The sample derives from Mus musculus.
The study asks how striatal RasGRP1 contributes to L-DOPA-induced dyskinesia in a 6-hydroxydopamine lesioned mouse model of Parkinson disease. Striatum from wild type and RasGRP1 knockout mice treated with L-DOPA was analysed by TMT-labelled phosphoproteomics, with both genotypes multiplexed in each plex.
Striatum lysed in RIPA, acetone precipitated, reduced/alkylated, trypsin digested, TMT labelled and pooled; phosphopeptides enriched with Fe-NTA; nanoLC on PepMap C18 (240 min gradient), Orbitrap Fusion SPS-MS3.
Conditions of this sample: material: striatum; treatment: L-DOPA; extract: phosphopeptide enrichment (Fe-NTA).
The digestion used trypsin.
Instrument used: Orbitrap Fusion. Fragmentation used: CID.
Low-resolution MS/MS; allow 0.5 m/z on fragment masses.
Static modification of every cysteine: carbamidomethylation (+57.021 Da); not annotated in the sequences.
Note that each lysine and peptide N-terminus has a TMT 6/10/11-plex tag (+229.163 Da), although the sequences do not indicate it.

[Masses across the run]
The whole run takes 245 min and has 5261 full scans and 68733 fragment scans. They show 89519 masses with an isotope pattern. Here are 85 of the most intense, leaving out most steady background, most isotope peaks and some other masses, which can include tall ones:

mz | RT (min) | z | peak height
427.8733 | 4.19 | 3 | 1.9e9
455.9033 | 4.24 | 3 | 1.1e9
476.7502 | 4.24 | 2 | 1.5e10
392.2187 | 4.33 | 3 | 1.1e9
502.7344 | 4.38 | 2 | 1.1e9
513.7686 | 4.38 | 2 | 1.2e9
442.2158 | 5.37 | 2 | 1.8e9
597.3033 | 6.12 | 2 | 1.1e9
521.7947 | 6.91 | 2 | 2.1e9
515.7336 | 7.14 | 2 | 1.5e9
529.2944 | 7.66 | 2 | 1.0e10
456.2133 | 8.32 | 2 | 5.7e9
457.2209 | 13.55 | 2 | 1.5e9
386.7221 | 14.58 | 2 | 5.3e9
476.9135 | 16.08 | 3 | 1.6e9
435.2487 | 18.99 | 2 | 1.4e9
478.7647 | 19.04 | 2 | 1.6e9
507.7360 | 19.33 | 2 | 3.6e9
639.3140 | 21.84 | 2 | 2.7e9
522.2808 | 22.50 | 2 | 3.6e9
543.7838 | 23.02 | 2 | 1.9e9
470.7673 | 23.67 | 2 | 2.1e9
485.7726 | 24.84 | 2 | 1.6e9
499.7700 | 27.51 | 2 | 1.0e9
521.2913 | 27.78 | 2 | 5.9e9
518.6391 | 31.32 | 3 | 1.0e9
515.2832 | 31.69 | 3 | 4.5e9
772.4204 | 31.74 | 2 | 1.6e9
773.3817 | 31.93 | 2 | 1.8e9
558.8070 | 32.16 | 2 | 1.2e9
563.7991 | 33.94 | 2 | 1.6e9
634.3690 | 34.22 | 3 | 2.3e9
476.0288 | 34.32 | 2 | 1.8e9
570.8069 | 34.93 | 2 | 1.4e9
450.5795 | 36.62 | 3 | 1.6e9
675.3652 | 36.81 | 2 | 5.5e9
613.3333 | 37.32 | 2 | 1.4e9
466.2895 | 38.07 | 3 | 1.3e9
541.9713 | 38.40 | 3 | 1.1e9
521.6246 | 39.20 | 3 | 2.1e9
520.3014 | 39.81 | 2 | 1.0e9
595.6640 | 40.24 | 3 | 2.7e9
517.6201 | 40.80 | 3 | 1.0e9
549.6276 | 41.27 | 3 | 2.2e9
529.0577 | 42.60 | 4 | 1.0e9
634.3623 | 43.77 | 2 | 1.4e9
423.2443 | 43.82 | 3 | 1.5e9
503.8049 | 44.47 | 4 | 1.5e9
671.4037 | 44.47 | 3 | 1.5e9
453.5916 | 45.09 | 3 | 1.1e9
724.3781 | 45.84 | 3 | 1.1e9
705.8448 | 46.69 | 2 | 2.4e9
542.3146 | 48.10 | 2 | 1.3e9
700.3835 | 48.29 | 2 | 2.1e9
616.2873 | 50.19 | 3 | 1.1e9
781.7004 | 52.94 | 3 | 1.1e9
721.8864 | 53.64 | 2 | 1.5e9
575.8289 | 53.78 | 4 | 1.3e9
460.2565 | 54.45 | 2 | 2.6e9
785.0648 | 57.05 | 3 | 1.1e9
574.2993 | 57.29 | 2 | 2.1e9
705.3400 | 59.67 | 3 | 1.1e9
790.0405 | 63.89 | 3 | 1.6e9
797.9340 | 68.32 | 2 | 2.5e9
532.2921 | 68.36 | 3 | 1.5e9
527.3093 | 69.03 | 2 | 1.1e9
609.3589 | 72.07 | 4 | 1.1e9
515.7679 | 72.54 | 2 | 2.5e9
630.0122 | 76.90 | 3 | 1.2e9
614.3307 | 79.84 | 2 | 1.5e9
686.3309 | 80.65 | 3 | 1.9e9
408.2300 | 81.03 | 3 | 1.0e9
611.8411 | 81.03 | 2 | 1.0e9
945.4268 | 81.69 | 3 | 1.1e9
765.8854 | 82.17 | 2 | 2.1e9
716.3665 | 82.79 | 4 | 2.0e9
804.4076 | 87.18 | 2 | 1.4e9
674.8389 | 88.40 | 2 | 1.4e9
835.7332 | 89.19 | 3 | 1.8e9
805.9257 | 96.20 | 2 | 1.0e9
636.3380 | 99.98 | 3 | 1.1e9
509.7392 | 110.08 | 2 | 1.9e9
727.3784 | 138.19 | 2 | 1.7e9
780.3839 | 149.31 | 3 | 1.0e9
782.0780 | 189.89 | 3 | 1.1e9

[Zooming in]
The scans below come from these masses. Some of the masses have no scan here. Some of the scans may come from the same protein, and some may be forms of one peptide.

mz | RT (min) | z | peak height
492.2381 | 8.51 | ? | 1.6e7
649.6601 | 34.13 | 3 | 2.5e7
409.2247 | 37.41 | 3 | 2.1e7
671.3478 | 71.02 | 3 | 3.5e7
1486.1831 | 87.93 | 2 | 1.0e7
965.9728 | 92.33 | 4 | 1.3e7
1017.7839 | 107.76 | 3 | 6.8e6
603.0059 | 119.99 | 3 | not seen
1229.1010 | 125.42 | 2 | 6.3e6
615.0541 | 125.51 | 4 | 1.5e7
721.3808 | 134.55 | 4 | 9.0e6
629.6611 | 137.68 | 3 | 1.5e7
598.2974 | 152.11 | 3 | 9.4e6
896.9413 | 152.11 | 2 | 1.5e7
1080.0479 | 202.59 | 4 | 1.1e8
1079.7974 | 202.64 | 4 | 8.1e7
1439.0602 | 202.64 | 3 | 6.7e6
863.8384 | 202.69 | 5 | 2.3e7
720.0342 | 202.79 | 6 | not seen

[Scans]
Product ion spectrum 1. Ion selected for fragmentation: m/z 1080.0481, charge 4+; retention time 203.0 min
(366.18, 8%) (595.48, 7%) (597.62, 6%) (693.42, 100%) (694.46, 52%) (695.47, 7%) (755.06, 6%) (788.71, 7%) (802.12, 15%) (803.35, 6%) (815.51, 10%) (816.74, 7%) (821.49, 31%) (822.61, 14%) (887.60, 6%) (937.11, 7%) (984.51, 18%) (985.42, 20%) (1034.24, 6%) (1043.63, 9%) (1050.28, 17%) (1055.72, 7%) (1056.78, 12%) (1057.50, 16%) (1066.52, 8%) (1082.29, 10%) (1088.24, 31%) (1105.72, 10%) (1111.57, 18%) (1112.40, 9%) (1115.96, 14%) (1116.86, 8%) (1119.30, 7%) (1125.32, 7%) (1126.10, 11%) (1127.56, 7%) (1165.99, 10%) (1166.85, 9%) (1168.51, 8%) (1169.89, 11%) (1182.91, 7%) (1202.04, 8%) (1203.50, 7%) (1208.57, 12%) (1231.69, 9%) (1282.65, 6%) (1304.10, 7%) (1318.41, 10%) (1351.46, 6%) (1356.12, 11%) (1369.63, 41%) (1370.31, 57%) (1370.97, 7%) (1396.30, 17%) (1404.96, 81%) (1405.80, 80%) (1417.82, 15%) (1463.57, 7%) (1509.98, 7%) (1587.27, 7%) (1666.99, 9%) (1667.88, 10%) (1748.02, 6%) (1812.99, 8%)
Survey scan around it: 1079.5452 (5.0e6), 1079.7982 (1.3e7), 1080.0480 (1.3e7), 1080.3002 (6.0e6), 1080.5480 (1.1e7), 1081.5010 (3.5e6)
Best match: ENIWDGVTTKTFCGT[Phospho]PDYIAPEIIAYQPYGK picked at isotope +2
Assignment confidence: toss-up, 50%
Competing matches: ENIWDGVTTKT[Phospho]FCGTPDYIAPEIIAYQPYGK picked at isotope +2 [long shot, 15%]; ENIWDGVTTKTFCGTPDY[Phospho]IAPEIIAYQPYGK picked at isotope +2 [long shot, 10%]; ENIWDGVTT[Phospho]KTFCGTPDYIAPEIIAYQPYGK picked at isotope +2 [long shot, 5%]
Protein: Protein kinase C beta type (Prkcb, P68404), if the peptide is right
Identified fragments, assuming the first: 693.42 y4, 821.49 y5, 984.51 y6, 1055.72 y7, 1168.51 y8, 985.42 y15(2+), 1034.24 y16(2+), 887.60 b5, 1043.63 b7, 802.12 b10(2+), 1369.63 b19(2+), 1404.96 b20(2+), 1748.02 b26(2+), 1127.56 b8-17, 1356.12 b20-98(2+), 694.46 y4 isotope, 822.61 y5 isotope

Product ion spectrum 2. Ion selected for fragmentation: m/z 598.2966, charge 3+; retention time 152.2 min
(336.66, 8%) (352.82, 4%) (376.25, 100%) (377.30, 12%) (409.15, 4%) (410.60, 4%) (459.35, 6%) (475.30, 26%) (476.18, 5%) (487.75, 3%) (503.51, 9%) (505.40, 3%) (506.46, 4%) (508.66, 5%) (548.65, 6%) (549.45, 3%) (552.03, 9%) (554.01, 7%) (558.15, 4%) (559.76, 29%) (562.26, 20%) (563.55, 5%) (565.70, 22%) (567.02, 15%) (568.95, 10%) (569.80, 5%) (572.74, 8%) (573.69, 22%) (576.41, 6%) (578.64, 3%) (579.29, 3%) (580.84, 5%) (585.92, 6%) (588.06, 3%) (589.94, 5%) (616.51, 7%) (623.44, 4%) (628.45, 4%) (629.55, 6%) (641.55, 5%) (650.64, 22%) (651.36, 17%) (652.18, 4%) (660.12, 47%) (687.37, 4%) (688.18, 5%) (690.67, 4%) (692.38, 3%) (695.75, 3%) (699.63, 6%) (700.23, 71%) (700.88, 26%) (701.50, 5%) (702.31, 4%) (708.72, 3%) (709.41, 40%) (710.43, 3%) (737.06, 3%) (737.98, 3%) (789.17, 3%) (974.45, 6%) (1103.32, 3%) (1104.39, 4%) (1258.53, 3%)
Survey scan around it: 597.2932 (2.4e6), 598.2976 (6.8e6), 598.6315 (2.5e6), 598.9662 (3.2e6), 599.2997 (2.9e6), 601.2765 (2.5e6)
Best match: SDFS[Phospho]DLEQSVK
Assignment confidence: very likely, 95%
Protein: Semaphorin-4D (Sema4d, O09126)
Identified fragments: 376.25 y1, 475.30 y2, 562.26 y3, 579.29 b3, 974.45 b6, 487.75 b6(2+), 1103.32 b7, 552.03 b7(2+), 660.12 b9(2+), 709.41 b10(2+), 503.51 b7-98(2+), 567.02 b8-98(2+), 650.64 b9-18(2+), 700.23 b10-18(2+), 565.70 precursor-98(3+), 377.30 y1 isotope, 476.18 y2 isotope

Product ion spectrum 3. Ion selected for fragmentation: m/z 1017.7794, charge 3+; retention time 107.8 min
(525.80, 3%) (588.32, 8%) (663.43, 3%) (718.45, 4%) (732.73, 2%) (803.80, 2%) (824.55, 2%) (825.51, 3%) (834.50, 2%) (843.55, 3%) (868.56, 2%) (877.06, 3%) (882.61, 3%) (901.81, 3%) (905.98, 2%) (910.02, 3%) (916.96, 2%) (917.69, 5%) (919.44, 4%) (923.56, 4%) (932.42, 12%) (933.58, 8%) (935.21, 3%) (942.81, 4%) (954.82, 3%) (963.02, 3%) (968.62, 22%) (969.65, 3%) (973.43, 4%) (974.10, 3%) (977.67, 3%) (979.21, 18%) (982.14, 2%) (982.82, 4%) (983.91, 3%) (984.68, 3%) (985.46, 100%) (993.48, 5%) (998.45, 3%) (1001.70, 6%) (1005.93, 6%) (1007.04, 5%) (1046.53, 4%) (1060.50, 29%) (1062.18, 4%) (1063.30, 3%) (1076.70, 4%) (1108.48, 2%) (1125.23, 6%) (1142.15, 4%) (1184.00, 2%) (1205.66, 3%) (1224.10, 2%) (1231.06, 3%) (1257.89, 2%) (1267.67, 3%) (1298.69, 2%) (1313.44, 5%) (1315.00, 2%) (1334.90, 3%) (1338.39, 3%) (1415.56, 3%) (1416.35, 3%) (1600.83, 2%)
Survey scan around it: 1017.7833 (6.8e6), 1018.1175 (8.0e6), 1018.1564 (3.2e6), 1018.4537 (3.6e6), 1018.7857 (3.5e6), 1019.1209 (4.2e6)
Best match: TS[Phospho]SFAEPGGGGGGGGGGPGGSASGPGGT[Phospho]GGGK
Assignment confidence: long shot, 20%
Competing matches: TSS[Phospho]FAEPGGGGGGGGGGPGGSASGPGGT[Phospho]GGGK [long shot, 15%]; TS[Phospho]SFAEPGGGGGGGGGGPGGSAS[Phospho]GPGGTGGGK [long shot, 15%]; TSS[Phospho]FAEPGGGGGGGGGGPGGSAS[Phospho]GPGGTGGGK [long shot, 10%]
Protein: Glycogen synthase kinase-3 alpha (Gsk3a, Q2NL51), if the peptide is right
Identified fragments, assuming the first: 1298.69 y13, 1060.50 y26(2+), 932.42 b6, 963.02 y25-98(2+), 834.50 b6-98, 979.21 b23-98(2+) or y9-17, 985.46 precursor-98(3+), 933.58 b6 isotope

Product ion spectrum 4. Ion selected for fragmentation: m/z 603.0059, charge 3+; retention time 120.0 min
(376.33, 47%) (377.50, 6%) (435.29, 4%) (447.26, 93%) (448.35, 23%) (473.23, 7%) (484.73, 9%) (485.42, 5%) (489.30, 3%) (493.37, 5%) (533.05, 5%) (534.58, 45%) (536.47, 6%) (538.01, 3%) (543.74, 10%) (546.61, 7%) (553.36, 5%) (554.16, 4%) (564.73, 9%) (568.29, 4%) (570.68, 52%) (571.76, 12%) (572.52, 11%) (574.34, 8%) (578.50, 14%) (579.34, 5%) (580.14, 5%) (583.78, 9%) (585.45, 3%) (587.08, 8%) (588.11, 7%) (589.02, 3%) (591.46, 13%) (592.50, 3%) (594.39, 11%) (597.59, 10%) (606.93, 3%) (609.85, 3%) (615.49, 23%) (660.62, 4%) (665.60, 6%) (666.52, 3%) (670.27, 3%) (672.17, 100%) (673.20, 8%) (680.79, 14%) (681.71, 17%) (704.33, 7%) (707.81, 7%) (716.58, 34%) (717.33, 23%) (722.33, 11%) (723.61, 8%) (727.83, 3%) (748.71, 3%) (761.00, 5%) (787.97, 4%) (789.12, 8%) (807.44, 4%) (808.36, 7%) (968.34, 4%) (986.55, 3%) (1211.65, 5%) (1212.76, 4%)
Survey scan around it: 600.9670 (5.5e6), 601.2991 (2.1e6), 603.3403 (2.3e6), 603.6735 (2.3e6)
Best match: GILAADESVGSMAK
Assignment confidence: near certain, 99%
Protein: Fructose-bisphosphate aldolase C (Aldoc, P05063)
Identified fragments: 376.33 y1, 447.26 y2, 578.50 y3, 722.33 y5, 761.00 y13(2+), 986.55 b8, 543.74 b9(2+), 615.49 b11(2+), 680.79 b12(2+), 716.58 b13(2+), 484.73 b8-18(2+), 534.58 b9-18(2+), 1211.65 b11-18, 672.17 b12-18(2+), 377.50 y1 isotope, 448.35 y2 isotope, 579.34 y3 isotope, 1212.76 b11-18 isotope

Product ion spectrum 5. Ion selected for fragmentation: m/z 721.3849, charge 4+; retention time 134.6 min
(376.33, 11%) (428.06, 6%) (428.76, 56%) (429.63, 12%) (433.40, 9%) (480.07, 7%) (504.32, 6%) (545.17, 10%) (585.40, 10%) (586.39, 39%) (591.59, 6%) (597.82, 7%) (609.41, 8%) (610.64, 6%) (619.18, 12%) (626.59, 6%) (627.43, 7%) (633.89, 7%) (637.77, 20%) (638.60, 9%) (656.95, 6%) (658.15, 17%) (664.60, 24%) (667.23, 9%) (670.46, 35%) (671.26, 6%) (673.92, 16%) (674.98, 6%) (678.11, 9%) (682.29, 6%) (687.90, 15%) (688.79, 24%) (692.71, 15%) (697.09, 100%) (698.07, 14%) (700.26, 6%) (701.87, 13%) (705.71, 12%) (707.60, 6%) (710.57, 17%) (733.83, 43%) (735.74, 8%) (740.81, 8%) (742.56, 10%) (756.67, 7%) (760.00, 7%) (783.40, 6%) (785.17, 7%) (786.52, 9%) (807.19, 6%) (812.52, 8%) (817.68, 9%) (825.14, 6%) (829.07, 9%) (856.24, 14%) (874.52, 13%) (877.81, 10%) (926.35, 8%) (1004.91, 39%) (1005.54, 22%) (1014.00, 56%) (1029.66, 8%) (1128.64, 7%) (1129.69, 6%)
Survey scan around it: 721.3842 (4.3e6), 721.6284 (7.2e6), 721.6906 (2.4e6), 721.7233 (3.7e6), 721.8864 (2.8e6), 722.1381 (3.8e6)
Best match: no reliable match

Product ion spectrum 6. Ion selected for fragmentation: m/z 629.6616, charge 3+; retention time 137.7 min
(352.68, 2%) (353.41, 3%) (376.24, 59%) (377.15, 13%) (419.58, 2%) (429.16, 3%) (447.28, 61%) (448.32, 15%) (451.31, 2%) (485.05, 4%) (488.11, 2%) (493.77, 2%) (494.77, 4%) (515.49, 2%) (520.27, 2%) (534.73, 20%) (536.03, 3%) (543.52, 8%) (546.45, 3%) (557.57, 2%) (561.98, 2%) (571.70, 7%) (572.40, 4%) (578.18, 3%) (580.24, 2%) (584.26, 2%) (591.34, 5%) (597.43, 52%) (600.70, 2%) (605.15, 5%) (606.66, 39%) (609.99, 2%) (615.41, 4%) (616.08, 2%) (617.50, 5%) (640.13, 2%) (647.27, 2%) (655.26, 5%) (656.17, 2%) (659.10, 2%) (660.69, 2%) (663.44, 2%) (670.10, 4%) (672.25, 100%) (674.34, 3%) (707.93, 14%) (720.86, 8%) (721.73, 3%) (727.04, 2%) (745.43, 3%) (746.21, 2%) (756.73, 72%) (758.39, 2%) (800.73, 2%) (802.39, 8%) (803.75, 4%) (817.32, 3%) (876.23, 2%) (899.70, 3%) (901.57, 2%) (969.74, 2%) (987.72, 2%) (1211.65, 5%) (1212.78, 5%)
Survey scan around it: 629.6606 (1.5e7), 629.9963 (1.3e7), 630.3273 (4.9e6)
Compared with scan 4, the neutral mass is about 79.97 Da heavier. The peaks in common include scan 4's b9(2+), y1, y2 and y3. Shifted by that mass, divided by the ion's charge: that scan's b12(2+) to 720.86, b13(2+) to 756.73, y5 to 802.39.
Best match: GILAADESVGS[Phospho]MAK
Assignment confidence: near certain, 99%
Protein: Fructose-bisphosphate aldolase C (Aldoc, P05063)
Identified fragments: 376.24 y1, 447.28 y2, 578.18 y3, 745.43 y4, 802.39 y5, 494.77 y7(2+), 584.26 b4, 493.77 b8(2+), 543.52 b9(2+), 720.86 b12(2+), 756.73 b13(2+), 352.68 y5-98(2+), 1211.65 b11-98, 606.66 b11-98(2+), 672.25 b12-98(2+), 534.73 b9-18(2+) or b9-17(2+), 597.43 precursor-98(3+), 377.15 y1 isotope, 448.32 y2 isotope

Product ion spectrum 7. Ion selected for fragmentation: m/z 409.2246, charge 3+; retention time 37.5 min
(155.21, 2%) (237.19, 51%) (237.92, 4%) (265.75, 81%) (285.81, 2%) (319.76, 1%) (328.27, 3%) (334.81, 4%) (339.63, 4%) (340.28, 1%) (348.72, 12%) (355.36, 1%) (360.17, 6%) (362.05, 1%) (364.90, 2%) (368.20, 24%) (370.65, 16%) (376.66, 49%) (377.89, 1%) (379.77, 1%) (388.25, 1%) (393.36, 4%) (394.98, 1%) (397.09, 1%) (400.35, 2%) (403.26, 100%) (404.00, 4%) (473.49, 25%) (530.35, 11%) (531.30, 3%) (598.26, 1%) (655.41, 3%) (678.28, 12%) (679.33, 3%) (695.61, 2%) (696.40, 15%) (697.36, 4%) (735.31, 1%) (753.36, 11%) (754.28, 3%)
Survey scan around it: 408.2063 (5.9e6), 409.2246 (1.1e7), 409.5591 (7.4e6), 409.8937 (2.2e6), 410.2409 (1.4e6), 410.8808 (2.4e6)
Best match: TS[Phospho]PTGPK
Assignment confidence: likely, 80%
Competing matches: T[Phospho]SPTGPK [long shot, 10%]
Protein: Microtubule-associated protein RP/EB family member 3 (Mapre3, Q6PER3)
Identified fragments, assuming the first: 473.49 y2, 237.19 y2(2+), 530.35 y3, 265.75 y3(2+), 696.40 b4, 348.72 b4(2+), 753.36 b5, 678.28 b4-18, 339.63 b4-18(2+), 655.41 b5-98, 328.27 b5-98(2+), 368.20 b5-18(2+), 376.66 precursor-98(3+), 403.26 precursor-18(3+), 531.30 y3 isotope, 679.33 b4-18 isotope, 697.36 b4 isotope, 754.28 b5 isotope

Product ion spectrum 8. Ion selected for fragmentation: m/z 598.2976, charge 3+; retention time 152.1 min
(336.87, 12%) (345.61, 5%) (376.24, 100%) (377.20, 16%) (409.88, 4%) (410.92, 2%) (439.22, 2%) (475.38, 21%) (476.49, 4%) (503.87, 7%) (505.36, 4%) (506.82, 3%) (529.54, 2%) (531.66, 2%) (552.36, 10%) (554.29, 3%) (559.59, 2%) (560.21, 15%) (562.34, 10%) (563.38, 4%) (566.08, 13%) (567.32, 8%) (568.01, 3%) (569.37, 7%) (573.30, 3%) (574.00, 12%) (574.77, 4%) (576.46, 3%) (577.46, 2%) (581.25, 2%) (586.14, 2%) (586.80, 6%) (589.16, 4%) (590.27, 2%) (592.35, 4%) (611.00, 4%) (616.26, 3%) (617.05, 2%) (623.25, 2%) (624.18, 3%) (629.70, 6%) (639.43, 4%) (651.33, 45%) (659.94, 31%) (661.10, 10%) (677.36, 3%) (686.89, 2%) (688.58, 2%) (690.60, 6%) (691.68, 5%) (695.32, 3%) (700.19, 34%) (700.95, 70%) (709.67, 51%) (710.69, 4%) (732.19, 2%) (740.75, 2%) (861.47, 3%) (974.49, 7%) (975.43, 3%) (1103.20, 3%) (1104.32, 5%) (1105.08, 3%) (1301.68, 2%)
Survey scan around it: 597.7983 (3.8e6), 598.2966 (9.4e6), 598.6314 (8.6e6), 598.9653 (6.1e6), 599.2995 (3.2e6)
Same precursor as scan 2 and at about the same time. Shared peaks include scan 2's b6, b7(2+), b9(2+), b10(2+), y1, y2 and y3.
Best match: SDFS[Phospho]DLEQSVK
Assignment confidence: likely, 75%
Competing matches: S[Phospho]DFSDLEQSVK [long shot, 20%]
Protein: Semaphorin-4D (Sema4d, O09126)
Identified fragments, assuming the first: 376.24 y1, 475.38 y2, 562.34 y3, 690.60 y4, 861.47 b5, 974.49 b6, 552.36 b7(2+), 616.26 b8(2+), 659.94 b9(2+), 709.67 b10(2+), 336.87 y4-18(2+), 611.00 b9-98(2+), 700.19 b10-18(2+), 566.08 precursor-98(3+), 377.20 y1 isotope, 476.49 y2 isotope, 563.38 y3 isotope, 975.43 b6 isotope

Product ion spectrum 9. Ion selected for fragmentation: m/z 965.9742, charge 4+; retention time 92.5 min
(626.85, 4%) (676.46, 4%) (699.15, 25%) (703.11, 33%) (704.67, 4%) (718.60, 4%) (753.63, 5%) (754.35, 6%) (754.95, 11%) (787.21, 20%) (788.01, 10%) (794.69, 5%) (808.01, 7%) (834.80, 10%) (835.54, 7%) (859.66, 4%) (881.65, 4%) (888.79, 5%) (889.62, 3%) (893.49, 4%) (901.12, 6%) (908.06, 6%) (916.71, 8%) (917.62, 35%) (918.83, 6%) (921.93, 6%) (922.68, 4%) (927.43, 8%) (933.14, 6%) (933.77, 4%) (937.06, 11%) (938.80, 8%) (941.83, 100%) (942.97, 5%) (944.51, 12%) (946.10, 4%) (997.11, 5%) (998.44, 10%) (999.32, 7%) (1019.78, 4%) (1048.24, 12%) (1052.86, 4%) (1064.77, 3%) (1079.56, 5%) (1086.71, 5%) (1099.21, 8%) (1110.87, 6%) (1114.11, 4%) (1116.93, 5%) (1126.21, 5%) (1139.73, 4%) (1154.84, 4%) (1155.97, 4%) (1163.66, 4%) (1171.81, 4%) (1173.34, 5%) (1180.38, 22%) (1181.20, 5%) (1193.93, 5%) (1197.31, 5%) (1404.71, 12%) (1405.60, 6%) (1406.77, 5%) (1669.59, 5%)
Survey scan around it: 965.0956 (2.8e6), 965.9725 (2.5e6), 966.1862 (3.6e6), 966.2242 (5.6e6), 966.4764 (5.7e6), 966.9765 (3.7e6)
Best match: no reliable match

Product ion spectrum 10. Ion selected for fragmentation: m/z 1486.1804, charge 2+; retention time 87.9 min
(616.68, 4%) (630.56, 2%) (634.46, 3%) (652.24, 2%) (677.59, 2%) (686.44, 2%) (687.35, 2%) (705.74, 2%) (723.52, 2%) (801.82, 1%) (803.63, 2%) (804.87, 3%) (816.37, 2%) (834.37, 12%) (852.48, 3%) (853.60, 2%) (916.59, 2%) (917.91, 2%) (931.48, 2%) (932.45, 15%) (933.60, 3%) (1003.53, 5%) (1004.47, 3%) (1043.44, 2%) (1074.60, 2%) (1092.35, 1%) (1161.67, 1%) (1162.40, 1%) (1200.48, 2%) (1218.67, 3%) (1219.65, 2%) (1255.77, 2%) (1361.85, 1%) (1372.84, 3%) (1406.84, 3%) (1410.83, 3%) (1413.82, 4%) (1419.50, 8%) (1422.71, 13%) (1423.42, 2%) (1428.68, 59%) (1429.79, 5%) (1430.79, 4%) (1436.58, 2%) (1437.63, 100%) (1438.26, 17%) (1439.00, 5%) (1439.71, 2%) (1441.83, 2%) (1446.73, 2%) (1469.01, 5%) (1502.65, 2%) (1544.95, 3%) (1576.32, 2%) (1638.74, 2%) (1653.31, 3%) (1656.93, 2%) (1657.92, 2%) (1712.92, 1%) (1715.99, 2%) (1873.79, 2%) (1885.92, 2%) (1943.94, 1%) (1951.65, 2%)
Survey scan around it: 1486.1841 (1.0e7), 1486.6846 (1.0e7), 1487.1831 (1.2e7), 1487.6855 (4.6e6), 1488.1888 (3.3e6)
Best match: TS[Phospho]SFAEPGGGGGGGGGGPGGSASGPGGTGGGK
Assignment confidence: toss-up, 45%
Competing matches: TSS[Phospho]FAEPGGGGGGGGGGPGGSASGPGGTGGGK [toss-up, 45%]; T[Phospho]SSFAEPGGGGGGGGGGPGGSASGPGGTGGGK [long shot, 10%]
Protein: Glycogen synthase kinase-3 alpha (Gsk3a, Q2NL51)
Identified fragments, assuming the first: 916.59 y9, 1003.53 y10, 1074.60 y11, 1161.67 y12, 1218.67 y13, 1372.84 y15, 932.45 b6, 1428.68 b14, 634.46 b4-98, 834.37 b6-98, 931.48 b7-98, 1712.92 b20-98, 1437.63 precursor-98(2+), 933.60 b6 isotope, 1004.47 y10 isotope, 1219.65 y13 isotope

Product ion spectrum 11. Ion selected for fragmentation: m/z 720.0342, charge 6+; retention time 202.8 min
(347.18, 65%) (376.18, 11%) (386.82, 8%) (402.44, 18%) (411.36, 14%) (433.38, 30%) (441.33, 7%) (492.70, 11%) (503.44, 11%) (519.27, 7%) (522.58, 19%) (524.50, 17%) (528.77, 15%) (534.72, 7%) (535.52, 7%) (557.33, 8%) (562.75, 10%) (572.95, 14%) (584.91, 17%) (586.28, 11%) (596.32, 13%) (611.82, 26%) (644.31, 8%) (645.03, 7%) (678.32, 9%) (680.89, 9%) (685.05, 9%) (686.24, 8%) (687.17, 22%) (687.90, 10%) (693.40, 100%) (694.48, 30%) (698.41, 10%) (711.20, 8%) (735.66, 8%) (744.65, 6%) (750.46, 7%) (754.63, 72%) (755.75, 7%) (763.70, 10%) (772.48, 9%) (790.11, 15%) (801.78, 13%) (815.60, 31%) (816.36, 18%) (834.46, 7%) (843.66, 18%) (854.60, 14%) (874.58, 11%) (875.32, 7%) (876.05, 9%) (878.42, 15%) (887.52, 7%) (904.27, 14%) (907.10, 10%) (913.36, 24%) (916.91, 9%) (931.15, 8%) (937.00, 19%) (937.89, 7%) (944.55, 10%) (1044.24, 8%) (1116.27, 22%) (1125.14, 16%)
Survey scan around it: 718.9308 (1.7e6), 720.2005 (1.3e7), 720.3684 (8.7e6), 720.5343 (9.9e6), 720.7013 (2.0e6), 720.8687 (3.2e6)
Best match: ENIWDGVTTKT[Phospho]FCGTPDYIAPEIIAYQPYGK
Assignment confidence: long shot, 30%
Competing matches: ENIWDGVTTKTFCGT[Phospho]PDYIAPEIIAYQPYGK [long shot, 25%]; ENIWDGVT[Phospho]TKTFCGTPDYIAPEIIAYQPYGK [long shot, 20%]; ENIWDGVTT[Phospho]KTFCGTPDYIAPEIIAYQPYGK [long shot, 20%]
Protein: Protein kinase C beta type (Prkcb, P68404)
Identified fragments, assuming the first: 376.18 y1, 433.38 y2, 596.32 y3, 693.40 y4, 347.18 y4(2+), 411.36 y5(2+), 584.91 y8(2+), 754.63 y11(2+), 790.11 y12(2+), 586.28 b3, 772.48 b4, 887.52 b5, 944.55 b6, 843.66 b11-98(2+), 694.48 y4 isotope

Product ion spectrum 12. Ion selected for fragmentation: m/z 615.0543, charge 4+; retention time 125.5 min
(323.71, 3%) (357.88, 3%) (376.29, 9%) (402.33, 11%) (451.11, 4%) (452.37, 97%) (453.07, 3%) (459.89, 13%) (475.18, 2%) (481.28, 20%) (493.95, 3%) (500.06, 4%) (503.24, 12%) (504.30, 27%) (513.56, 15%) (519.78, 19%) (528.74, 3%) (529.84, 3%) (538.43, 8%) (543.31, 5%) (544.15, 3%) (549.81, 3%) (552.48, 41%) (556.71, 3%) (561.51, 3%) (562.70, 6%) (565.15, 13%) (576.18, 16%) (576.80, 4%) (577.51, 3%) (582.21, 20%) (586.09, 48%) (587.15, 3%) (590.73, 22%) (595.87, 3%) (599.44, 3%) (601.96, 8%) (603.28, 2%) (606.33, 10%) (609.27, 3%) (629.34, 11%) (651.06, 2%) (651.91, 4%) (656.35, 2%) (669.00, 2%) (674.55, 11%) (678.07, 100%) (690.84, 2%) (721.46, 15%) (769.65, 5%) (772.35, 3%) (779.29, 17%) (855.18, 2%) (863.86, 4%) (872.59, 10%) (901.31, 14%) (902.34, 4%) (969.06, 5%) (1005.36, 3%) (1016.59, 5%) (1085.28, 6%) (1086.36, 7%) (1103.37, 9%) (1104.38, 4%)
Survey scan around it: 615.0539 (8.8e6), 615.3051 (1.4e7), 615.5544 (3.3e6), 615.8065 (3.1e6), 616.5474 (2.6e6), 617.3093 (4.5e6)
Best match: FDS[Phospho]LEDSPEEREPLQK
Assignment confidence: near certain, 99%
Protein: Succinate dehydrogenase assembly factor 4, mitochondrial (Sdhaf4, Q8BTE0)
Identified fragments: 376.29 y1, 504.30 y2, 565.15 y7(2+), 629.34 y8(2+), 678.07 y9(2+), 452.37 y9(3+), 721.46 y10(2+), 481.28 y10(3+), 779.29 y11(2+), 519.78 y11(3+), 772.35 b4, 901.31 b5, 1103.37 b7, 872.59 b12(2+), 402.33 b5-98(2+), 459.89 b6-98(2+), 1005.36 b7-98, 590.73 precursor-98(4+), 902.34 b5 isotope, 1104.38 b7 isotope

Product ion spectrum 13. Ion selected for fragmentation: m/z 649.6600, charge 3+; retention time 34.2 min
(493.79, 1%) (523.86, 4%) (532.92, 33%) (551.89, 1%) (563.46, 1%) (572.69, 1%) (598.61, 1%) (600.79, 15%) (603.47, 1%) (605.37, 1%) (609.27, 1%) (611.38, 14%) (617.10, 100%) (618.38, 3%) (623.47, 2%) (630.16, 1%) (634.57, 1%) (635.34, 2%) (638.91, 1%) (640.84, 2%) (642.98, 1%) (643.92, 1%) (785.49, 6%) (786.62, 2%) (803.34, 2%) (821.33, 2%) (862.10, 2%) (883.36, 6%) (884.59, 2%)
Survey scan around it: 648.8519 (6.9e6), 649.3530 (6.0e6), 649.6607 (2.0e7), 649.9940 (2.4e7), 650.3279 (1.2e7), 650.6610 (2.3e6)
Best match: RNS[Phospho]TDSRPVSVTYR
Assignment confidence: long shot, 25%
Competing matches: RNSTDSRPVSVTY[Phospho]R [long shot, 15%]; RNSTDSRPVSVT[Phospho]YR [long shot, 5%]; RNSTDSRPVS[Phospho]VTYR [long shot, 5%]
Protein: WD repeat-containing protein 20 (Wdr20, Q3UWE6), if the peptide is right
Identified fragments, assuming the first: 532.92 y9(2+), 883.36 b5, 523.86 y9-18(2+), 785.49 b5-98, 617.10 precursor-98(3+), 786.62 b5-98 isotope

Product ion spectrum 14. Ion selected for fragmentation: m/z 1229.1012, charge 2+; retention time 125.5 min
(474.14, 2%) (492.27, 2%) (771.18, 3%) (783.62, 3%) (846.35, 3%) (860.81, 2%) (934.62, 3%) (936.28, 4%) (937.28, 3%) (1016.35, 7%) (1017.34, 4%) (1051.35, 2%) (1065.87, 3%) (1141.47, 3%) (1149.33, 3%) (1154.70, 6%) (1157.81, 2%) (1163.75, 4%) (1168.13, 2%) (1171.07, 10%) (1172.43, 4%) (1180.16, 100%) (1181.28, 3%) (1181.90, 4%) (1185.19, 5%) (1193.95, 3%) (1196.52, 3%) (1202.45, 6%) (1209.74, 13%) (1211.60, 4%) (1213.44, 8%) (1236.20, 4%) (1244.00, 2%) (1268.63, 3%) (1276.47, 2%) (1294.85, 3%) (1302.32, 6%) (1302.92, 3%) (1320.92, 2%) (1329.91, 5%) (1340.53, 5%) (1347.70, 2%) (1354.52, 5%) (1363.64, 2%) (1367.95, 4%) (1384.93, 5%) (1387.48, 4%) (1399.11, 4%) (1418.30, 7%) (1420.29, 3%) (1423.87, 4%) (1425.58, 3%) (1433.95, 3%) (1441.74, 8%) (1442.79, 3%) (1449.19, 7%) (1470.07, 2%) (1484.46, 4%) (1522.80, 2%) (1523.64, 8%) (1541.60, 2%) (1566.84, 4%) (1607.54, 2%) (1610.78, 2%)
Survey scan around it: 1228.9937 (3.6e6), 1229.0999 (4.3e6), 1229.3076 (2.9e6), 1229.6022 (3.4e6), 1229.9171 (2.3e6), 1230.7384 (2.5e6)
Best match: FDS[Phospho]LEDSPEEREPLQK
Assignment confidence: likely, 65%
Competing matches: FDSLEDS[Phospho]PEEREPLQK [long shot, 25%]
Protein: Succinate dehydrogenase assembly factor 4, mitochondrial (Sdhaf4, Q8BTE0)
Identified fragments, assuming the first: 1441.74 y10, 492.27 b2, 1016.35 b6, 1423.87 y10-18, 474.14 b2-18, 1180.16 precursor-98(2+), 1017.34 b6 isotope, 1442.79 y10 isotope

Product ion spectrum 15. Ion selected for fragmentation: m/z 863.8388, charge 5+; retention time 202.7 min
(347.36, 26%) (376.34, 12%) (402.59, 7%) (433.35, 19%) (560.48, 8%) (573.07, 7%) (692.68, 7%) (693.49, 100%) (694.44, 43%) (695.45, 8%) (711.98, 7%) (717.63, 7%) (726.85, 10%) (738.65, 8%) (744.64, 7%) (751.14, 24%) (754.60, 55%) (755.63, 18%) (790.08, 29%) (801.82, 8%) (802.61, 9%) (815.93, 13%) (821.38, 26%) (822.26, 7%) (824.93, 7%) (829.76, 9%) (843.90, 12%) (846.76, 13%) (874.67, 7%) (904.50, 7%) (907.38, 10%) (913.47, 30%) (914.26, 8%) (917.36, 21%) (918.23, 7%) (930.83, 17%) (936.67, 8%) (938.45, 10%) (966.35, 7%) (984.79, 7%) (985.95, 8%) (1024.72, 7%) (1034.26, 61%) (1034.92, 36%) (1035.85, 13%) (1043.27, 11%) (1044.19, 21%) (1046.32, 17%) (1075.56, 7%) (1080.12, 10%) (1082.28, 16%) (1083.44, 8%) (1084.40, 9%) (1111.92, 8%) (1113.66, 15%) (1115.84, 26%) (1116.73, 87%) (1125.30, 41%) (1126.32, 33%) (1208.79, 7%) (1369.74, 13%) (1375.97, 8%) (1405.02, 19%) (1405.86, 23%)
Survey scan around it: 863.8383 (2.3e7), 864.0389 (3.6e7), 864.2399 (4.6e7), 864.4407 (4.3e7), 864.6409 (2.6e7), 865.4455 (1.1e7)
Best match: ENIWDGVTTKTFCGT[Phospho]PDYIAPEIIAYQPYGK
Assignment confidence: toss-up, 40%
Competing matches: ENIWDGVTTKT[Phospho]FCGTPDYIAPEIIAYQPYGK [long shot, 20%]; ENIWDGVTT[Phospho]KTFCGTPDYIAPEIIAYQPYGK [long shot, 10%]; ENIWDGVT[Phospho]TKTFCGTPDYIAPEIIAYQPYGK [long shot, 10%]
Protein: Protein kinase C beta type (Prkcb, P68404)
Identified fragments, assuming the first: 376.34 y1, 433.35 y2, 693.49 y4, 347.36 y4(2+), 821.38 y5, 984.79 y6, 754.60 y11(2+), 790.08 y12(2+), 846.76 y13(2+), 985.95 y15(2+), 1034.26 y16(2+), 1034.92 b14(2+), 1405.02 b20(2+), 1075.56 y17-98(2+), 694.44 y4 isotope, 822.26 y5 isotope

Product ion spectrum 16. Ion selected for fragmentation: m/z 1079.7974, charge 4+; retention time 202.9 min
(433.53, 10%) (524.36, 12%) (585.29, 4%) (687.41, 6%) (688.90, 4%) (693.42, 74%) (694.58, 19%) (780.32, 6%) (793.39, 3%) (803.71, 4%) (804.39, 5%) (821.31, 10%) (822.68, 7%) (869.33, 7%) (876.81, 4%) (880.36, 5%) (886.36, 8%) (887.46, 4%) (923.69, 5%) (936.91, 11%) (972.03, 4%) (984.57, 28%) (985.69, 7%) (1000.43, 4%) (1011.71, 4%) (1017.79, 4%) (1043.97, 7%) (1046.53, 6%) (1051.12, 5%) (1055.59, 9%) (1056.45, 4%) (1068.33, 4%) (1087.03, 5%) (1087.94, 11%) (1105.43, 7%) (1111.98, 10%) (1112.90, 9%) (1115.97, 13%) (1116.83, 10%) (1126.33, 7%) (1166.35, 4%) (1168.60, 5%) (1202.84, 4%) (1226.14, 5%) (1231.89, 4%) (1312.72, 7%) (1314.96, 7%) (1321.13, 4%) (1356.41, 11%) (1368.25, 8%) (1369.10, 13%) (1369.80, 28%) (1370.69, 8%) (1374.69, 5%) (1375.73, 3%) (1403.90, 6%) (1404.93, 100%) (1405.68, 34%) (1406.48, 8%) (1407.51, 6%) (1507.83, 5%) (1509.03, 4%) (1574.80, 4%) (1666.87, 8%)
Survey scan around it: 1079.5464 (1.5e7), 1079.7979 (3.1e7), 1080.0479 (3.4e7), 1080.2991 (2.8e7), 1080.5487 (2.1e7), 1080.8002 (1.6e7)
Best match: ENIWDGVTTKTFCGT[Phospho]PDYIAPEIIAYQPYGK picked at isotope +1
Assignment confidence: toss-up, 55%
Competing matches: ENIWDGVTTKT[Phospho]FCGTPDYIAPEIIAYQPYGK picked at isotope +1 [long shot, 10%]; ENIWDGVTT[Phospho]KTFCGTPDYIAPEIIAYQPYGK picked at isotope +1 [long shot, 10%]; ENIWDGVT[Phospho]TKTFCGTPDYIAPEIIAYQPYGK picked at isotope +1 [long shot, 10%]
Protein: Protein kinase C beta type (Prkcb, P68404)
Identified fragments, assuming the first: 693.42 y4, 984.57 y6, 1055.59 y7, 1168.60 y8, 1507.83 y11, 887.46 b5, 1312.72 b18(2+), 1369.10 b19(2+), 1404.93 b20(2+), 694.58 y4 isotope, 1056.45 y7 isotope, 1509.03 y11 isotope

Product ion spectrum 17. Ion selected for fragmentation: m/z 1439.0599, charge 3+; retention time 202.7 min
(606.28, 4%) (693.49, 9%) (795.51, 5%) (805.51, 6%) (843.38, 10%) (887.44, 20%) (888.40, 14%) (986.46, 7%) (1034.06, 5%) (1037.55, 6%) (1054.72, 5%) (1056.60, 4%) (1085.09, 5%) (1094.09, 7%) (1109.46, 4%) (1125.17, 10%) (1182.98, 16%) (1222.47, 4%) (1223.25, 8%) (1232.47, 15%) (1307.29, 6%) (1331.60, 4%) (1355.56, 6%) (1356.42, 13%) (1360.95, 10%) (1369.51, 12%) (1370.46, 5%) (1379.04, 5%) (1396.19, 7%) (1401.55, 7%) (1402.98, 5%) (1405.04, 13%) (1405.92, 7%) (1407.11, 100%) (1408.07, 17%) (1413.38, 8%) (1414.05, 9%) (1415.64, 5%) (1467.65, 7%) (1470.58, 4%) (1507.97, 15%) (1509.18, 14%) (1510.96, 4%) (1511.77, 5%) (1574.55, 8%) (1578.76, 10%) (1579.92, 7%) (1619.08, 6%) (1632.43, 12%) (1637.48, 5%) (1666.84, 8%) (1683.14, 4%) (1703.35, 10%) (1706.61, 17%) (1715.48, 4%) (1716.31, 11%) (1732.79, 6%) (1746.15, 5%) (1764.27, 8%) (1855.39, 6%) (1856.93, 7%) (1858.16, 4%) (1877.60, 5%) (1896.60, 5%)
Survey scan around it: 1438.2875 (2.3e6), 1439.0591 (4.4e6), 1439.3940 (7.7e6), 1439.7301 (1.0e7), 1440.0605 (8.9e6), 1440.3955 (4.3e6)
Best match: ENIWDGVTTKTFCGT[Phospho]PDYIAPEIIAYQPYGK
Assignment confidence: long shot, 25%
Competing matches: ENIWDGVT[Phospho]TKTFCGTPDYIAPEIIAYQPYGK [long shot, 25%]; ENIWDGVTTKT[Phospho]FCGTPDYIAPEIIAYQPYGK [long shot, 20%]; ENIWDGVTT[Phospho]KTFCGTPDYIAPEIIAYQPYGK [long shot, 20%]
Protein: Protein kinase C beta type (Prkcb, P68404)
Identified fragments, assuming the first: 693.49 y4, 1507.97 y11, 1578.76 y12, 1034.06 y16(2+), 887.44 b5, 1369.51 b19(2+), 1405.04 b20(2+), 1574.55 b23(2+), 1037.55 y7-18, 888.40 b5 isotope, 1579.92 y12 isotope

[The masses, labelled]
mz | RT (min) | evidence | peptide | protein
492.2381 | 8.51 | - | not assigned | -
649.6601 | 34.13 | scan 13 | RNS[Phospho]TDSRPVSVTYR (only a guess) | Wdr20, if the peptide is right
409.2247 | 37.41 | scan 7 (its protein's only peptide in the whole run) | TS[Phospho]PTGPK (site uncertain) | Mapre3 (rests on one peptide)
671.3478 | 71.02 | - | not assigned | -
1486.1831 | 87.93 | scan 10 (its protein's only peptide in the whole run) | TS[Phospho]SFAEPGGGGGGGGGGPGGSASGPGGTGGGK (site uncertain) | Gsk3a (rests on one peptide)
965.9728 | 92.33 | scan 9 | not assigned | -
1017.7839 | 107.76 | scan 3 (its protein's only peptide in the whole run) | TS[Phospho]SFAEPGGGGGGGGGGPGGSASGPGGT[Phospho]GGGK (only a guess) | Gsk3a, if the peptide is right (rests on one peptide)
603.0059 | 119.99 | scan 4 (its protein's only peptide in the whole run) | GILAADESVGSMAK | Aldoc (rests on one peptide)
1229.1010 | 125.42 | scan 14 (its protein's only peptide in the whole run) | FDS[Phospho]LEDSPEEREPLQK (site uncertain) | Sdhaf4 (rests on one peptide)
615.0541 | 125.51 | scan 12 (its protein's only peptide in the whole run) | FDS[Phospho]LEDSPEEREPLQK | Sdhaf4 (rests on one peptide)
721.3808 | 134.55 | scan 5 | not assigned | -
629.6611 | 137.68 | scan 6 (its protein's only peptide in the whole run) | GILAADESVGS[Phospho]MAK | Aldoc (rests on one peptide)
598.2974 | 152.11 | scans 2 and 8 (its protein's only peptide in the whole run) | SDFS[Phospho]DLEQSVK | Sema4d (rests on one peptide)
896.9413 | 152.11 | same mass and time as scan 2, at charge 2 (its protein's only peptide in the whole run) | SDFS[Phospho]DLEQSVK | Sema4d (rests on one peptide)
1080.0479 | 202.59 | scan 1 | ENIWDGVTTKTFCGT[Phospho]PDYIAPEIIAYQPYGK picked at isotope +2 (uncertain) | Prkcb, if the peptide is right
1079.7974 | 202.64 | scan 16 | ENIWDGVTTKTFCGT[Phospho]PDYIAPEIIAYQPYGK picked at isotope +1 (site uncertain) | Prkcb
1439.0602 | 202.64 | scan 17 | ENIWDGVTTKTFCGT[Phospho]PDYIAPEIIAYQPYGK (site uncertain) | Prkcb
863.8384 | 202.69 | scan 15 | ENIWDGVTTKTFCGT[Phospho]PDYIAPEIIAYQPYGK (site uncertain) | Prkcb
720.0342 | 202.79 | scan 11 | ENIWDGVTTKT[Phospho]FCGTPDYIAPEIIAYQPYGK (site uncertain) | Prkcb